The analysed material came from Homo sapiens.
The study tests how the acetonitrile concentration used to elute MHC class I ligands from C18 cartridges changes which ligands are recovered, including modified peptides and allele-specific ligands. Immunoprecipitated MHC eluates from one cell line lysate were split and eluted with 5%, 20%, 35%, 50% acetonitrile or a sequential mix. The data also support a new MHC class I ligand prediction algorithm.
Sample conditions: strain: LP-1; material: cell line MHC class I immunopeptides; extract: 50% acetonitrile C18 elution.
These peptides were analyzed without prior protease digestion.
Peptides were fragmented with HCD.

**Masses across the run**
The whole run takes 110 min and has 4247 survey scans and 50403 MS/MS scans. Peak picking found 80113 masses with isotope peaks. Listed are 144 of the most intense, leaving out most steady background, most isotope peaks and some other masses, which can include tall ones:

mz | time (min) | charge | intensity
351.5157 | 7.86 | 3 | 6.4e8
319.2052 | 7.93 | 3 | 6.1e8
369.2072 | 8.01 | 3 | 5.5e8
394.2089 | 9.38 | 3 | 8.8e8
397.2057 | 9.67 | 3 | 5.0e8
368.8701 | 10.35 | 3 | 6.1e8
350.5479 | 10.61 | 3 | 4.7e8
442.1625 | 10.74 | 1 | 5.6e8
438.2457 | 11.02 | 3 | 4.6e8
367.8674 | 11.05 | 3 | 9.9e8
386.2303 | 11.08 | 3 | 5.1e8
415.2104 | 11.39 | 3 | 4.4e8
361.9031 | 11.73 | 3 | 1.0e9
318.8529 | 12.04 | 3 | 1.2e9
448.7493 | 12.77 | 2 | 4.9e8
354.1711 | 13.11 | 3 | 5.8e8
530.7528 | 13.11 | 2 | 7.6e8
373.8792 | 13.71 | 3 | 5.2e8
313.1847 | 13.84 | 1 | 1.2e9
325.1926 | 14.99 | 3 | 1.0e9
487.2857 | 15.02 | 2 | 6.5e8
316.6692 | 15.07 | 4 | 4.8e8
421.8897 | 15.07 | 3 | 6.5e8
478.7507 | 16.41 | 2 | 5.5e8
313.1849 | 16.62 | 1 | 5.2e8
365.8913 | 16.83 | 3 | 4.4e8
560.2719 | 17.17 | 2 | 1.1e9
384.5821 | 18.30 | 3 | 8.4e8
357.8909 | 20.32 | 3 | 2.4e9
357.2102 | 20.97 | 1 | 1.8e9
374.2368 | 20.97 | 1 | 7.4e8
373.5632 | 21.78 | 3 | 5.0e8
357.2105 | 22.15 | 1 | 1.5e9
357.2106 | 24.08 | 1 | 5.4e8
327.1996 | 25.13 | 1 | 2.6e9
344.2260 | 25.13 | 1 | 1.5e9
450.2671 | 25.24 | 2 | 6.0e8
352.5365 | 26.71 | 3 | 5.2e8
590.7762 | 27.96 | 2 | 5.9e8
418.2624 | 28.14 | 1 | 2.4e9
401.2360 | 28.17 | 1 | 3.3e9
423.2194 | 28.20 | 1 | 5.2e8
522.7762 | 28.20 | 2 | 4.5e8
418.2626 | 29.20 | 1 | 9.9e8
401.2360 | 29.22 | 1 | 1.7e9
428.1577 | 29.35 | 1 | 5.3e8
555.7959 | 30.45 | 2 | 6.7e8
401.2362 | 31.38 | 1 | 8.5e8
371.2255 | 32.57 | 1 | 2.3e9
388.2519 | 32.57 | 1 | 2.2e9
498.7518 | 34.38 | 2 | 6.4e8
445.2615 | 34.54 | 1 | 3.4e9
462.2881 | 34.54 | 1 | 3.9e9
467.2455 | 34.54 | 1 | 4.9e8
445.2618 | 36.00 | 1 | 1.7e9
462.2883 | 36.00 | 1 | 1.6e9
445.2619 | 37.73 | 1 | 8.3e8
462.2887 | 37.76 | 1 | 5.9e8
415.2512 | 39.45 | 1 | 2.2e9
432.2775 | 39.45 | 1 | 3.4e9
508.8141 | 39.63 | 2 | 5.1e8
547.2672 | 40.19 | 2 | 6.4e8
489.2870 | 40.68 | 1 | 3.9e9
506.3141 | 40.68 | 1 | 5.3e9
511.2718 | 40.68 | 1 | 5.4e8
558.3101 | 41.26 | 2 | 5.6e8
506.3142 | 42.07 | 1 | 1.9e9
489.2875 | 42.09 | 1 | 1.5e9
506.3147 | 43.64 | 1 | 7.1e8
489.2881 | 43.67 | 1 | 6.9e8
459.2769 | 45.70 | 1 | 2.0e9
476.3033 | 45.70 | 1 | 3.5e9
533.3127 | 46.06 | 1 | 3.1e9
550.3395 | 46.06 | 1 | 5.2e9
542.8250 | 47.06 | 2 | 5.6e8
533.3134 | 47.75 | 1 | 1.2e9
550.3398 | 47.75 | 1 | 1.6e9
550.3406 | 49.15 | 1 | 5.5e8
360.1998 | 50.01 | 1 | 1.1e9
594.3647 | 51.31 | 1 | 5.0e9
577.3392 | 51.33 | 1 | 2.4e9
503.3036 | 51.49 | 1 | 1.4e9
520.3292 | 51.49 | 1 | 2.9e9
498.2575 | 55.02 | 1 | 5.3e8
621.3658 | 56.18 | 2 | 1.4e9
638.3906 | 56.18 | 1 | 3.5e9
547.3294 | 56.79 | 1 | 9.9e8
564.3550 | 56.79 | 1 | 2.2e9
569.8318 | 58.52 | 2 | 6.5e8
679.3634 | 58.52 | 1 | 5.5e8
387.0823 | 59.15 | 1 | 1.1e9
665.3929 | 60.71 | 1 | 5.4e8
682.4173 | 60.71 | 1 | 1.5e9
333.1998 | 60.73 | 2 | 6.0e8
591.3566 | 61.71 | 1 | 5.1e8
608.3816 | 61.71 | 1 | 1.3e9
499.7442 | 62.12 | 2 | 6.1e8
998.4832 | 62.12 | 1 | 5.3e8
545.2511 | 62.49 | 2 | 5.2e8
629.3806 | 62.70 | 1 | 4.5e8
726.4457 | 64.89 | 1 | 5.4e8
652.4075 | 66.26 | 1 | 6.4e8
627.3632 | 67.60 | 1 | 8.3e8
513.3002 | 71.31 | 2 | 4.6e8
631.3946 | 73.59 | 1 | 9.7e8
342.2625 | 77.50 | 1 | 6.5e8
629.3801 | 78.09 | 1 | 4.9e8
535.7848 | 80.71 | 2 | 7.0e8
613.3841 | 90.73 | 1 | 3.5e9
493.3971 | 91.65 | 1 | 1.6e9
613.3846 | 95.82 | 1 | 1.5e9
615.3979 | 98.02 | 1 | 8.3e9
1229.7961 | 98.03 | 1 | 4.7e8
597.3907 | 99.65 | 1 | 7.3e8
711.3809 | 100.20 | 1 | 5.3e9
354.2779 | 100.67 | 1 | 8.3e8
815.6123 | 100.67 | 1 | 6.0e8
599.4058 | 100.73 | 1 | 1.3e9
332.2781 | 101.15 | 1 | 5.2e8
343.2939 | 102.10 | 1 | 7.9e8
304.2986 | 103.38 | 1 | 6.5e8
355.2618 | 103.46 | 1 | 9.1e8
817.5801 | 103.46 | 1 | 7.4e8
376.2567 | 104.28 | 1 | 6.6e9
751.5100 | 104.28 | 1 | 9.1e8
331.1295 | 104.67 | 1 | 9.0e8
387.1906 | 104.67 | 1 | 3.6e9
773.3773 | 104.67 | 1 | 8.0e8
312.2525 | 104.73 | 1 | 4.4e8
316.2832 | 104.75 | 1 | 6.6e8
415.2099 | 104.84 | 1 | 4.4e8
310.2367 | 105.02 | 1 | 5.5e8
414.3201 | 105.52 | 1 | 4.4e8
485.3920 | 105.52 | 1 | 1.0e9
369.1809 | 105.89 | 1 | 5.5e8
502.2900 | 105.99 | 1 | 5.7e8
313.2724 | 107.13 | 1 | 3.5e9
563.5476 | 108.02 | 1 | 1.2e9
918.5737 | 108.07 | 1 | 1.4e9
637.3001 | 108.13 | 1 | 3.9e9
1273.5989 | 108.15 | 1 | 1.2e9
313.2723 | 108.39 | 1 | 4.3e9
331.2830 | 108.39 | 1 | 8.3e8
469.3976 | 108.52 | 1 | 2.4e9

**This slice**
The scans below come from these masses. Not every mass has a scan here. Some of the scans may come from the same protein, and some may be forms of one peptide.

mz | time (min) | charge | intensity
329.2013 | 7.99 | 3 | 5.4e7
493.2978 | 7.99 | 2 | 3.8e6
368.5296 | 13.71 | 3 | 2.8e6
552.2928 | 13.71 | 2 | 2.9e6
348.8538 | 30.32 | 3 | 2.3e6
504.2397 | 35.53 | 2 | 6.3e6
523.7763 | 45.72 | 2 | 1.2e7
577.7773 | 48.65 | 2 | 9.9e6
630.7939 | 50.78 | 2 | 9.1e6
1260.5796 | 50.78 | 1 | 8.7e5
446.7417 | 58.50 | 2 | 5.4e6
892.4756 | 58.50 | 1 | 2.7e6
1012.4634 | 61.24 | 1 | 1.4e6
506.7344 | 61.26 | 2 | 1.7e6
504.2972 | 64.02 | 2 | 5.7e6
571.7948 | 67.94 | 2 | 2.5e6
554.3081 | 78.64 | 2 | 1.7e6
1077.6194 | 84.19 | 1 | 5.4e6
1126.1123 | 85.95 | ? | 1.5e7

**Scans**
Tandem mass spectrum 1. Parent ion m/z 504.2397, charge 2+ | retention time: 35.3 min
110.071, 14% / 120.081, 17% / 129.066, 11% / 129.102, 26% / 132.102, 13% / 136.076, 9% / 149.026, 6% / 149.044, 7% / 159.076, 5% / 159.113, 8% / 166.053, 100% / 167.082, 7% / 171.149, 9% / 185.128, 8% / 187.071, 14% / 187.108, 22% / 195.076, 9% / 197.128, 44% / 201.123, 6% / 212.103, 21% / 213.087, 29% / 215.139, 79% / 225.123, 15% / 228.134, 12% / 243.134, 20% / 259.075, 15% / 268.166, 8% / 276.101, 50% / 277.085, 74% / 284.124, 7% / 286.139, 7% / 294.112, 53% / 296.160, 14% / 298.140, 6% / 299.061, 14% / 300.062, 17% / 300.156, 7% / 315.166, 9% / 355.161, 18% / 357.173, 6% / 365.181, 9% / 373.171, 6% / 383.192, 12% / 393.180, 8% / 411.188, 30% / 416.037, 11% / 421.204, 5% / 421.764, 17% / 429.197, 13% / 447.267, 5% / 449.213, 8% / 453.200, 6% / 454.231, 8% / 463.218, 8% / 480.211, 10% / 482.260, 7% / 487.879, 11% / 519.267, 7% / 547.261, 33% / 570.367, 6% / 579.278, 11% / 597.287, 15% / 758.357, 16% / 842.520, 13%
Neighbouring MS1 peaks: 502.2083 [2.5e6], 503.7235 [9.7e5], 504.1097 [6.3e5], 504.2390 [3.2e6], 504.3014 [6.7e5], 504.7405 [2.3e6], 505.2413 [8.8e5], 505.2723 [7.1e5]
Proposed peptide: EIADVSVQM(ox), very high
Ions assigned: 159.076 (internal-AD-CO) | 159.113 (internal-VS-CO) | 166.053 (y1) | 185.128 (internal-IA) | 187.071 (internal-AD) | 187.108 (internal-VS) | 215.139 (a2) | 225.123 (b2-H2O) | 228.134 (internal-VQ) | 243.134 (b2) | 276.101 (y2-H2O) | 277.085 (y2-NH3) | 286.139 (internal-ADV) | 294.112 (y2) | 296.160 (b3-H2O) | 300.156 (internal-IAD) | 315.166 (internal-SVQ) | 373.171 (internal-ADVS) | 393.180 (y3) | 411.188 (b4-H2O) | 429.197 (b4) | 480.211 (y4) | 579.278 (y5) | 597.287 (b6-H2O)

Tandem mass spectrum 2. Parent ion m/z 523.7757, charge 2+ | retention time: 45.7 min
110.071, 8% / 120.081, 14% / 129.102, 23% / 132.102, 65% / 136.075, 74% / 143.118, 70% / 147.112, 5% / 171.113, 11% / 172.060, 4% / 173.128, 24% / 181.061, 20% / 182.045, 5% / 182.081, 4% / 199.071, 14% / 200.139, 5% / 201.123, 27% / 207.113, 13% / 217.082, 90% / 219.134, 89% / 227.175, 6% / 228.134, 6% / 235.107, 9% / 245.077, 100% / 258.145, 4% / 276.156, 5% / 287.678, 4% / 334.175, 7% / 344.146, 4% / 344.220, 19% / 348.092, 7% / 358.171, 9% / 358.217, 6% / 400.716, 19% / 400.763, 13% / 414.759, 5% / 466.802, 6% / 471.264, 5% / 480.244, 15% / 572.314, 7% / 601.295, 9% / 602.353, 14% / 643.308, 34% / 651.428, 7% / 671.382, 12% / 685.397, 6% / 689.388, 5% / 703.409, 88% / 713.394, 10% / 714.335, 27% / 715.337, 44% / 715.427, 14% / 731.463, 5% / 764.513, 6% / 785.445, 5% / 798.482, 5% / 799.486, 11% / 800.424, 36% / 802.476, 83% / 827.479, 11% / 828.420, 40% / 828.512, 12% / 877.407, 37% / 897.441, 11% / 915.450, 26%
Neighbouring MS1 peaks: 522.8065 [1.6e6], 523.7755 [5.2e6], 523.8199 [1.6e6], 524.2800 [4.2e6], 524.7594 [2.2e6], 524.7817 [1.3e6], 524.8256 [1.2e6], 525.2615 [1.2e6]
Proposed peptide: DEVTRNLSL, very high
Ions assigned: 132.102 (y1) | 200.139 (internal-NL-CO) | 201.123 (y2-H2O) | 217.082 (a2) | 219.134 (y2) | 228.134 (internal-NL) | 245.077 (b2) | 344.146 (b3) | 358.171 (b6^2+) | 471.264 (internal-VTRN) | 601.295 (b5) | 685.397 (y6-H2O) | 703.409 (y6) | 715.337 (b6) | 785.445 (y7-NH3) | 800.424 (a7) | 802.476 (y7) | 828.420 (b7) | 897.441 (b8-H2O) | 915.450 (b8)
Likely interfering peptide: GIYAYGFEK [z=2] - 147.112 (y1) | 171.113 (b2) | 276.156 (y2) | 334.175 (b3) | 480.244 (y4) | 643.308 (y5) | 877.407 (y7)

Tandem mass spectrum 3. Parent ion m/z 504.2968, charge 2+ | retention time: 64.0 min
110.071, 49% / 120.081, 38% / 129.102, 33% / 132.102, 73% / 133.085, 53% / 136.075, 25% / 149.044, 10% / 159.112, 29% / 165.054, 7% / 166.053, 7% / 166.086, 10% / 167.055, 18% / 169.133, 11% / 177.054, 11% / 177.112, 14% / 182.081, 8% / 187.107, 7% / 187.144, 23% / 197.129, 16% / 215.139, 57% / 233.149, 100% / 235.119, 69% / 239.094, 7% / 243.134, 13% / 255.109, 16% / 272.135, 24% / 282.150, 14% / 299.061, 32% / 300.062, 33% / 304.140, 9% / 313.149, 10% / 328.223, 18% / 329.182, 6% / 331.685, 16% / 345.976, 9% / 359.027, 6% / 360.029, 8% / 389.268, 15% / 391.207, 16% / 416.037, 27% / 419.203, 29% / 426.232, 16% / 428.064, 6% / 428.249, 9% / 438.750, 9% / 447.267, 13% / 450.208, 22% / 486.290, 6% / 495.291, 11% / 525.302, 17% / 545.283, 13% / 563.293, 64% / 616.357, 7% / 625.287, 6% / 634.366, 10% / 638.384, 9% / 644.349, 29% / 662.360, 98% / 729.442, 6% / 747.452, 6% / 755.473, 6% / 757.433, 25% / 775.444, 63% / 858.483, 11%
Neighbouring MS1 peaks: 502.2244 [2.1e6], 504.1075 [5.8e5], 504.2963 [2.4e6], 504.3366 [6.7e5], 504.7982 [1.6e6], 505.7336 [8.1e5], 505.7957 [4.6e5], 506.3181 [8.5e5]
Proposed peptide: HPSQLVLTL, very high
Ions assigned: 110.071 (imm. H) | 132.102 (y1) | 215.139 (y2-H2O) | 233.149 (y2) | 235.119 (b2) | 282.150 (b5^2+) | 304.140 (b3-H2O) | 313.149 (internal-PSQ) | 328.223 (y3-H2O) | 329.182 (internal-SQL) | 331.685 (b6^2+) | 426.232 (internal-PSQL) | 428.249 (internal-SQLV) | 438.750 (b8^2+) | 450.208 (b4) | 495.291 (prec-H2O^2+) | 525.302 (internal-PSQLV) | 545.283 (b5-H2O) | 563.293 (b5) | 634.366 (a6) | 638.384 (internal-PSQLVL) | 644.349 (b6-H2O) | 662.360 (b6) | 747.452 (a7) | 757.433 (b7-H2O) | 775.444 (b7) | 858.483 (b8-H2O)

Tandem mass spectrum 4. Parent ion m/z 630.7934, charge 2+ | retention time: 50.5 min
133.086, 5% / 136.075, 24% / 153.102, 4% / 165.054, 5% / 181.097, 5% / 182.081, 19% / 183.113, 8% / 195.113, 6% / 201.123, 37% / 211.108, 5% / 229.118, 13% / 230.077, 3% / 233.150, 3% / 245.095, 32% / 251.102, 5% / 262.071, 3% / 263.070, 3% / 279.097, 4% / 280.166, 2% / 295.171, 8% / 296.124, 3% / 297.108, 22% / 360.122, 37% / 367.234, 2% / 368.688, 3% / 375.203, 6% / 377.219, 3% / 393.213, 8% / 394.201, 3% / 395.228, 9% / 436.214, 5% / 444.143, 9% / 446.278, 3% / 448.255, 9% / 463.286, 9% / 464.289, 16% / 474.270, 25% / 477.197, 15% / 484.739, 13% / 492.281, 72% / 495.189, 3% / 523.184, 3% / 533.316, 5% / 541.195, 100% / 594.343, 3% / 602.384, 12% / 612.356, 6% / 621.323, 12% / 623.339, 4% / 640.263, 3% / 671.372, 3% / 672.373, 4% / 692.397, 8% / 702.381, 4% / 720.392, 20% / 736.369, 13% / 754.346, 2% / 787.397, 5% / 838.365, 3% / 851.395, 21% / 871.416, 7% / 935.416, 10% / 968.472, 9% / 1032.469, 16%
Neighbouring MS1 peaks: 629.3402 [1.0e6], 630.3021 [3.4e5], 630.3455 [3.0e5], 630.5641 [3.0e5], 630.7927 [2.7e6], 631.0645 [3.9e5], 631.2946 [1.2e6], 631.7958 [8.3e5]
Proposed peptide: EVPPPTVPM(ox)DY, very high
Ions assigned: 136.075 (imm. Y) | 182.081 (y1) | 195.113 (internal-PP) | 201.123 (a2) | 211.108 (b2-H2O) | 229.118 (b2) | 245.095 (internal-PM(ox)) | 263.070 (internal-M(ox)D) | 279.097 (y2-H2O) | 297.108 (y2) | 360.122 (internal-PM(ox)D) | 393.213 (internal-PPPT) | 395.228 (internal-PPTV) | 444.143 (y3) | 477.197 (y4-CH4SO) | 492.281 (internal-PPPTV) | 523.184 (y4-H2O) | 541.195 (y4) | 621.323 (b6) | 640.263 (y5) | 692.397 (a7) | 702.381 (b7-H2O) | 720.392 (b7) | 838.365 (y7) | 871.416 (y8-CH4SO) | 935.416 (y8) | 968.472 (y9-CH4SO) | 1032.469 (y9)

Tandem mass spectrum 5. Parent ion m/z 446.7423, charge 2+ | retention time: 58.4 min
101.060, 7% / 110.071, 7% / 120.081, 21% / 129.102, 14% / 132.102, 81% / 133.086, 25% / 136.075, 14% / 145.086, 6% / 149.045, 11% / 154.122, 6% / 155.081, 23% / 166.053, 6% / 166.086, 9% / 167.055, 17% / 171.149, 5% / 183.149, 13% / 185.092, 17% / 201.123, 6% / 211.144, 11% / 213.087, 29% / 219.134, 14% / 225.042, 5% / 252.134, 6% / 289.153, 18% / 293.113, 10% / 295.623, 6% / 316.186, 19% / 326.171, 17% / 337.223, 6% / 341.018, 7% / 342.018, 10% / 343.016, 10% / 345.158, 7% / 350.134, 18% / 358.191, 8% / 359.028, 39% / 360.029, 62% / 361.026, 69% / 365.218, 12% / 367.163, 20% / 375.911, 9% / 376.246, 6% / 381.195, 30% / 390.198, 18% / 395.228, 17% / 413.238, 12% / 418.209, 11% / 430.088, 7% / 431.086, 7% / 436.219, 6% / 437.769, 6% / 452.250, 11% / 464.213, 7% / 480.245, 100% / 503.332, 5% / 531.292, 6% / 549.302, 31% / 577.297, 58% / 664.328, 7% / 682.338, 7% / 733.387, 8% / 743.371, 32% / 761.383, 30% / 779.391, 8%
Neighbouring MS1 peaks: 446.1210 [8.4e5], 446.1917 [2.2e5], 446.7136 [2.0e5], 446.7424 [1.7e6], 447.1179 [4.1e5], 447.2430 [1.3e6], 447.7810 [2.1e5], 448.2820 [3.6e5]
Proposed peptide: LPDPGPPSL, very high
Ions assigned: 132.102 (y1) | 155.081 (internal-PG) | 183.149 (a2) | 185.092 (internal-PS) | 201.123 (y2-H2O) | 211.144 (b2) | 213.087 (internal-PD) | 219.134 (y2) | 252.134 (internal-PGP) | 316.186 (y3) | 326.171 (b3) | 367.163 (internal-PDPG) | 395.228 (y4-H2O) | 413.238 (y4) | 436.219 (internal-PGPPS) | 452.250 (y5-H2O) | 464.213 (internal-PDPGP) | 480.245 (b5) | 549.302 (y6-H2O) | 577.297 (b6) | 664.328 (y7-H2O) | 682.338 (y7) | 733.387 (a8) | 743.371 (b8-H2O) | 761.383 (b8) | 779.391 (y8)

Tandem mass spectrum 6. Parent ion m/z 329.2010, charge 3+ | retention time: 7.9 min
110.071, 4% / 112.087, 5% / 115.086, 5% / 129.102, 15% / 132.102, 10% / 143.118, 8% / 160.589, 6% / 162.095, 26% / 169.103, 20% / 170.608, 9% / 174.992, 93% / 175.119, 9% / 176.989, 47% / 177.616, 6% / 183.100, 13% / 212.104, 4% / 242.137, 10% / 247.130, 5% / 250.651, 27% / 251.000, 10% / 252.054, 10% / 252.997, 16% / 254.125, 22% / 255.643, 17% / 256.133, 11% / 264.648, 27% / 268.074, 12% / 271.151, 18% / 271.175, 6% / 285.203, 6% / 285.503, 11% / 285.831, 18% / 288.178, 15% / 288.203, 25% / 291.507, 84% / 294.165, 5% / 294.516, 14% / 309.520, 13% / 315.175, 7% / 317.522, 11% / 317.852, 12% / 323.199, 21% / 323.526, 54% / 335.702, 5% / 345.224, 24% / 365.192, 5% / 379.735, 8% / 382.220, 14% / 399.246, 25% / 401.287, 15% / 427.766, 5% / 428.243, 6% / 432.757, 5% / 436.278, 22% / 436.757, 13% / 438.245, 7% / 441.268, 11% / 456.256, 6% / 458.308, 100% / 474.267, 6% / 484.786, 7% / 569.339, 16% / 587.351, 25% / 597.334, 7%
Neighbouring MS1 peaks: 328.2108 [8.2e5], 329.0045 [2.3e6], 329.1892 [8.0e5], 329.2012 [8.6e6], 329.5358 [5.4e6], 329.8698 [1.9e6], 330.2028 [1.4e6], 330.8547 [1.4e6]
Proposed peptide: NRKEGLRL, very high
Ions assigned: 112.087 (imm. R-NH3) | 132.102 (y1) | 254.125 (b2-NH3) | 255.643 (b4-H2O^2+) | 256.133 (b4-NH3^2+) | 264.648 (b4^2+) | 271.151 (b2) | 271.175 (y2-NH3) | 288.203 (y2) | 323.199 (prec-H2O^3+) | 323.526 (prec-NH3^3+) | 382.220 (b3-NH3) | 399.246 (b3) | 401.287 (y3) | 427.766 (y7-NH3^2+) | 436.278 (y7^2+) | 456.256 (internal-EGLR) | 458.308 (y4) | 569.339 (y5-H2O) | 587.351 (y5)

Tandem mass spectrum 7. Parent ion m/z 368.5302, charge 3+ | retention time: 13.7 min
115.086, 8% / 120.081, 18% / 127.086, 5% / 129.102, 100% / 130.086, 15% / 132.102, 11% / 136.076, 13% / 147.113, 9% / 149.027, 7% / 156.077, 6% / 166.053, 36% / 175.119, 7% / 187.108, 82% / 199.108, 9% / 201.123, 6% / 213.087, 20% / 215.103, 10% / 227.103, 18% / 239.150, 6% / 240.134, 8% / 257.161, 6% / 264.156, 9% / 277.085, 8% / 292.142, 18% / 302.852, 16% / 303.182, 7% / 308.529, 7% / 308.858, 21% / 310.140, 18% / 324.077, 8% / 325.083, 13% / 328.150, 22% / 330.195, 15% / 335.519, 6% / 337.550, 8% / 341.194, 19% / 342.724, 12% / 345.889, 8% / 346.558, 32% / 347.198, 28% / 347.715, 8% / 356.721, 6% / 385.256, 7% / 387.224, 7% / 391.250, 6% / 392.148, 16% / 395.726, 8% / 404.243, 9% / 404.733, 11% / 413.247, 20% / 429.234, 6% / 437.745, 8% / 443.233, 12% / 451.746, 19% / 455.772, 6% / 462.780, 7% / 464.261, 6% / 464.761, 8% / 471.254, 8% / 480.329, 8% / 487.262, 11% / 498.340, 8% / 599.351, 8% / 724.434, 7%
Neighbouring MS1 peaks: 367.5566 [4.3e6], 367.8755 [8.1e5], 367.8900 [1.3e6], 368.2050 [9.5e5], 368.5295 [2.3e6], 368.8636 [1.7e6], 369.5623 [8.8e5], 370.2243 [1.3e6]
Proposed peptide: DVKQKIPEM(ox), very high
Ions assigned: 166.053 (y1) | 187.108 (a2) | 215.103 (b2) | 277.085 (y2-H2O) | 328.150 (y3-CH4SO) | 347.198 (prec-CH4SO^3+) | 347.715 (b6-H2O^2+) | 356.721 (b6^2+) | 385.256 (internal-KQK) | 392.148 (y3) | 471.254 (b4) | 498.340 (internal-KQKI) | 599.351 (b5)

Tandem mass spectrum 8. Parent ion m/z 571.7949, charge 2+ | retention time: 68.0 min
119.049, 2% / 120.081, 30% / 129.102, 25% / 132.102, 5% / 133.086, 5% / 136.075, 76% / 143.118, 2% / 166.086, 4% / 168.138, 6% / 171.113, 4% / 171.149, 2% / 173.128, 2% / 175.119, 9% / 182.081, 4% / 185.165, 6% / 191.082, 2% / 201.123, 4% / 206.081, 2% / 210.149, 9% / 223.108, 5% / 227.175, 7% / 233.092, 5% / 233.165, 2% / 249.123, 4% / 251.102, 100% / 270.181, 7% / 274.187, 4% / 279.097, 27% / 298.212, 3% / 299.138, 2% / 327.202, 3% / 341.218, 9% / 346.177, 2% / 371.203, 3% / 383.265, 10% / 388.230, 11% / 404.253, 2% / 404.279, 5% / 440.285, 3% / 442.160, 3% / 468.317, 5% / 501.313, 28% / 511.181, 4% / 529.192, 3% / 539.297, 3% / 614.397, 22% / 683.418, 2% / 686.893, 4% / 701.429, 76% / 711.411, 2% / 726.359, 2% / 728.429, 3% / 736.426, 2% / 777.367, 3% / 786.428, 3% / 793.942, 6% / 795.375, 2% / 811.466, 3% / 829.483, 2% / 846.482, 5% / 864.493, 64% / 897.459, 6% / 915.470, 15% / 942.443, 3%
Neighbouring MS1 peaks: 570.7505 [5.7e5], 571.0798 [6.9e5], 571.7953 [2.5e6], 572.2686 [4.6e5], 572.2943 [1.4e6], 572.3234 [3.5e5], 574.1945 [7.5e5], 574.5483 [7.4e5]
Proposed peptide: DYYSLLNVR, very high
Ions assigned: 136.075 (imm. Y) | 173.128 (internal-SL-CO) | 175.119 (y1) | 201.123 (internal-SL) | 227.175 (internal-LL) | 251.102 (a2) | 274.187 (y2) | 279.097 (b2) | 327.202 (internal-LNV) | 341.218 (internal-LLN) | 371.203 (y3-NH3) | 388.230 (y3) | 440.285 (internal-LLNV) | 442.160 (b3) | 501.313 (y4) | 511.181 (b4-H2O) | 529.192 (b4) | 614.397 (y5) | 683.418 (y6-H2O) | 701.429 (y6) | 846.482 (y7-H2O) | 864.493 (y7)

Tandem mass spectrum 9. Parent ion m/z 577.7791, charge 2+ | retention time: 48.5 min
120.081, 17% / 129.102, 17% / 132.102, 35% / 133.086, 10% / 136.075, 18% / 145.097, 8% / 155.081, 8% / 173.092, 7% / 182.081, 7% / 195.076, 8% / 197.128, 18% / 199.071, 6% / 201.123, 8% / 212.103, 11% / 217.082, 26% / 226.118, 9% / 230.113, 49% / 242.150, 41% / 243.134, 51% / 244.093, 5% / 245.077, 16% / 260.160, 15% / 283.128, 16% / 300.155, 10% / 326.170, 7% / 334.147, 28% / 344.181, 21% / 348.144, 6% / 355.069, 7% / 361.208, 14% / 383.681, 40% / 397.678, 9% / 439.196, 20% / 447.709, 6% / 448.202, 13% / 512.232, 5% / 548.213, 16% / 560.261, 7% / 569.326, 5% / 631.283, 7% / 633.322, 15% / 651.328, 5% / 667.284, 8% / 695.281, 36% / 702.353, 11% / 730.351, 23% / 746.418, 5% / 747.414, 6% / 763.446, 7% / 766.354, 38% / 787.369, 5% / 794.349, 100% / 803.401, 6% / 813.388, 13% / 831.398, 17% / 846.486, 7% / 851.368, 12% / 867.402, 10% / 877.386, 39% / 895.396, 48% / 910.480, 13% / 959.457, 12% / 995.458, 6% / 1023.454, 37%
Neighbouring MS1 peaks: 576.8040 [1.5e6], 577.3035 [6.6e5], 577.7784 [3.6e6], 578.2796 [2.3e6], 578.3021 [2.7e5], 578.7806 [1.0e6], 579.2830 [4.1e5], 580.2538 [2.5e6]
Proposed peptide: DEM(ox)RFVTQI, very high
Ions assigned: 120.081 (imm. F) | 132.102 (y1) | 201.123 (internal-VT) | 212.103 (internal-TQ-H2O) | 217.082 (a2) | 230.113 (internal-TQ) | 242.150 (y2-H2O) | 243.134 (y2-NH3) | 245.077 (b2) | 260.160 (y2) | 344.181 (y3-NH3) | 348.144 (b5^2+) | 361.208 (y3) | 397.678 (b6^2+) | 439.196 (b7-H2O^2+) | 448.202 (b7^2+) | 512.232 (b8^2+) | 548.213 (b4) | 631.283 (b5-CH4SO) | 667.284 (a5) | 695.281 (b5) | 730.351 (b6-CH4SO) | 746.418 (y6-NH3) | 763.446 (y6) | 766.354 (a6) | 794.349 (b6) | 831.398 (b7-CH4SO) | 846.486 (y7-CH4SO) | 867.402 (a7) | 877.386 (b7-H2O) | 895.396 (b7) | 910.480 (y7) | 959.457 (b8-CH4SO) | 995.458 (a8) | 1023.454 (b8)

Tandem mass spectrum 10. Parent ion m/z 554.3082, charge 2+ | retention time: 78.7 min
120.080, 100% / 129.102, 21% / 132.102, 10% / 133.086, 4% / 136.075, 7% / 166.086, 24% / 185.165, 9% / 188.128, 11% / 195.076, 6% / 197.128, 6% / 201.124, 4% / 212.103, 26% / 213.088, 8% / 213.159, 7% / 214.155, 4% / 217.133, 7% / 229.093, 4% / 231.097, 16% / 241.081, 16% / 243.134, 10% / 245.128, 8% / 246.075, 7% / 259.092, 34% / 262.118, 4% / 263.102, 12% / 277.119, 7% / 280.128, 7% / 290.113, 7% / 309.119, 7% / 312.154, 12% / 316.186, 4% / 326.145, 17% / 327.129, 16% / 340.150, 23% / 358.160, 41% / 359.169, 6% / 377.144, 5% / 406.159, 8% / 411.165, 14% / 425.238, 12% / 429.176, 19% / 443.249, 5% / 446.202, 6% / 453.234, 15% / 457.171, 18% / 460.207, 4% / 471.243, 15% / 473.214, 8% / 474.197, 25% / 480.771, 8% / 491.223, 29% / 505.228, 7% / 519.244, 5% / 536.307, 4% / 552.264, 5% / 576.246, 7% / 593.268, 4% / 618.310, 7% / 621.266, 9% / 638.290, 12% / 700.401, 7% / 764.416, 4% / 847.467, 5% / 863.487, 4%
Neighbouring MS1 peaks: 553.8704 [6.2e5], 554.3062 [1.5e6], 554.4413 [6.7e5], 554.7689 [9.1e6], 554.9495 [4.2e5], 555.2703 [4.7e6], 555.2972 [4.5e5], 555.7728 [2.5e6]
Proposed peptide: FPVKEVFEL, high
Ions assigned: 120.080 (imm. F) | 132.102 (y1) | 217.133 (a2) | 243.134 (y2-H2O) | 245.128 (b2) | 480.771 (y8^2+) | 505.228 (internal-EVFE) | 618.310 (y5-H2O) | 700.401 (b6) | 764.416 (y6) | 847.467 (b7) | 863.487 (y7)
Likely interfering peptide: EEVIFPNNF [z=2] - 166.086 (y1) | 259.092 (b2) | 280.128 (y2) | 358.160 (b3) | 471.243 (b4) | 491.223 (y4) | 638.290 (y5)

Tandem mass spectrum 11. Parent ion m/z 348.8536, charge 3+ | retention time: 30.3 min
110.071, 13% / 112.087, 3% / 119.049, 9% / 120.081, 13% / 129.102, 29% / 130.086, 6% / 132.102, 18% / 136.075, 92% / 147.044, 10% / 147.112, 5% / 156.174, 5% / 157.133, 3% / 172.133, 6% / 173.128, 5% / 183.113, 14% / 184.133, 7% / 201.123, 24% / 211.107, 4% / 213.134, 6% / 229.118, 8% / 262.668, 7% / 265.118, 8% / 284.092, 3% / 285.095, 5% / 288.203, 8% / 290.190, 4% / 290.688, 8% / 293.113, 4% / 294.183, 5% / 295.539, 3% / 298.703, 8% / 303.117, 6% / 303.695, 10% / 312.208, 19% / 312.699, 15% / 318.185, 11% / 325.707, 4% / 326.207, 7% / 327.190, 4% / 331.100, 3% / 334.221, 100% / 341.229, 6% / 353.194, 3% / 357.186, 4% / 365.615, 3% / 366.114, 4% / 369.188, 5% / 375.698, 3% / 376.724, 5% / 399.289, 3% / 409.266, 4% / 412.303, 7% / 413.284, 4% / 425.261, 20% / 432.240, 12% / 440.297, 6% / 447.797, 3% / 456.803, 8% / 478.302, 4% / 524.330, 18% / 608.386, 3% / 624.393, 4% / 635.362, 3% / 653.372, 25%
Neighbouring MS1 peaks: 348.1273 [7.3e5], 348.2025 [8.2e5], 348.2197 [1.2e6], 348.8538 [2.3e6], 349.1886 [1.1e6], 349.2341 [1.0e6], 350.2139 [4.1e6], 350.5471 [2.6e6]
Proposed peptide: YEVEVHRL, very high
Ions assigned: 110.071 (imm. H) | 112.087 (imm. R-NH3) | 132.102 (y1) | 136.075 (imm. Y) | 213.134 (y3^2+) | 262.668 (y4^2+) | 265.118 (a2) | 288.203 (y2) | 293.113 (b2) | 318.185 (y5-H2O^2+) | 327.190 (y5^2+) | 376.724 (y6^2+) | 425.261 (y3) | 432.240 (y7-H2O^2+) | 524.330 (y4) | 635.362 (y5-H2O) | 653.372 (y5)

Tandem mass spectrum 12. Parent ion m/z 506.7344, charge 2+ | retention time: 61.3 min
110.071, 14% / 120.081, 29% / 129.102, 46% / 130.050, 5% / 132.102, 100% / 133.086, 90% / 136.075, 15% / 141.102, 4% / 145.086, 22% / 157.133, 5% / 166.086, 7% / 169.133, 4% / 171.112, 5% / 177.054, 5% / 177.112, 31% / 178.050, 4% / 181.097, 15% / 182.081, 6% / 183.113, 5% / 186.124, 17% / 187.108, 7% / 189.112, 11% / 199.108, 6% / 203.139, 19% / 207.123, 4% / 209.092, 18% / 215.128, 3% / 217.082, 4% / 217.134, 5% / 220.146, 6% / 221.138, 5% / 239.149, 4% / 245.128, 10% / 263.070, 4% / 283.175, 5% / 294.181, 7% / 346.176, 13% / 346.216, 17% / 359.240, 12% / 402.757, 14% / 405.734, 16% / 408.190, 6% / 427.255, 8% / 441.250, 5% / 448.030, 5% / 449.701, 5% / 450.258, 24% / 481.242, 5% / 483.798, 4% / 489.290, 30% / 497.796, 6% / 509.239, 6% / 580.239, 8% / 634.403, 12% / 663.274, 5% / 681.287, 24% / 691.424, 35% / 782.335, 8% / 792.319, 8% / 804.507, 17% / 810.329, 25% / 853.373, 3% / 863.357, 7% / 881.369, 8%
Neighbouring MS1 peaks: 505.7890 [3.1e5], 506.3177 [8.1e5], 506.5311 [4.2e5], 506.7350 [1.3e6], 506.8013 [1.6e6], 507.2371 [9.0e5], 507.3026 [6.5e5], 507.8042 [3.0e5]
Proposed peptide: TPFYGDEAL, very high
Ions assigned: 120.081 (imm. F) | 132.102 (y1) | 136.075 (imm. Y) | 171.112 (a2) | 181.097 (b2-H2O) | 199.108 (b2) | 203.139 (y2) | 346.176 (b3) | 408.190 (internal-PFY) | 481.242 (a4) | 509.239 (b4) | 580.239 (internal-PFYGD) | 663.274 (b6-H2O) | 681.287 (b6) | 782.335 (a7) | 792.319 (b7-H2O) | 810.329 (b7) | 853.373 (a8) | 863.357 (b8-H2O) | 881.369 (b8)

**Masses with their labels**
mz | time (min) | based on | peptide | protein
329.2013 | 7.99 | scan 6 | NRKEGLRL | IRF3
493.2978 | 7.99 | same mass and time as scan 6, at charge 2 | NRKEGLRL | IRF3
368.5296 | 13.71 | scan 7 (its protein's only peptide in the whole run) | DVKQKIPEM(ox) | DNAH2 (rests on one peptide)
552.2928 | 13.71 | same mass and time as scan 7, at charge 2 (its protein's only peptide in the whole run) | DVKQKIPEM(ox) | DNAH2 (rests on one peptide)
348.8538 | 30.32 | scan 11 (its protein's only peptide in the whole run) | YEVEVHRL | POMGNT1 (rests on one peptide)
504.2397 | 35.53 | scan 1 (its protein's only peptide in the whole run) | EIADVSVQM(ox) | ILRUN (rests on one peptide)
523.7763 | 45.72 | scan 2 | DEVTRNLSL | PDP2
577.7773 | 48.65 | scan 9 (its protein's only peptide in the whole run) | DEM(ox)RFVTQI | JARID2 (rests on one peptide)
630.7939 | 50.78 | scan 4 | EVPPPTVPM(ox)DY | ACLY
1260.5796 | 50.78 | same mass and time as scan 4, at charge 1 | EVPPPTVPM(ox)DY | ACLY
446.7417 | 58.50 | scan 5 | LPDPGPPSL | IRF3
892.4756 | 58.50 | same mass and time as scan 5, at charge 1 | LPDPGPPSL | IRF3
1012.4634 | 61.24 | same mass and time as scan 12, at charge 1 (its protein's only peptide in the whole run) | TPFYGDEAL | JUND (rests on one peptide)
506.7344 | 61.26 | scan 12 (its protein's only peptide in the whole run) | TPFYGDEAL | JUND (rests on one peptide)
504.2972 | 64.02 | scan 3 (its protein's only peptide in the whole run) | HPSQLVLTL | CLSTN1 (rests on one peptide)
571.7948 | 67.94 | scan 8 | DYYSLLNVR | DNAJC11
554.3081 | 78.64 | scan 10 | FPVKEVFEL | DENND5A
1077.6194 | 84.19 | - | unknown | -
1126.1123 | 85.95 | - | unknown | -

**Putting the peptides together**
- Scans 5 and 6: 2 peptides of Interferon regulatory factor 3 (IRF3, Q14653). These scans cover residues 85-92 and 152-160 of its 427 residues.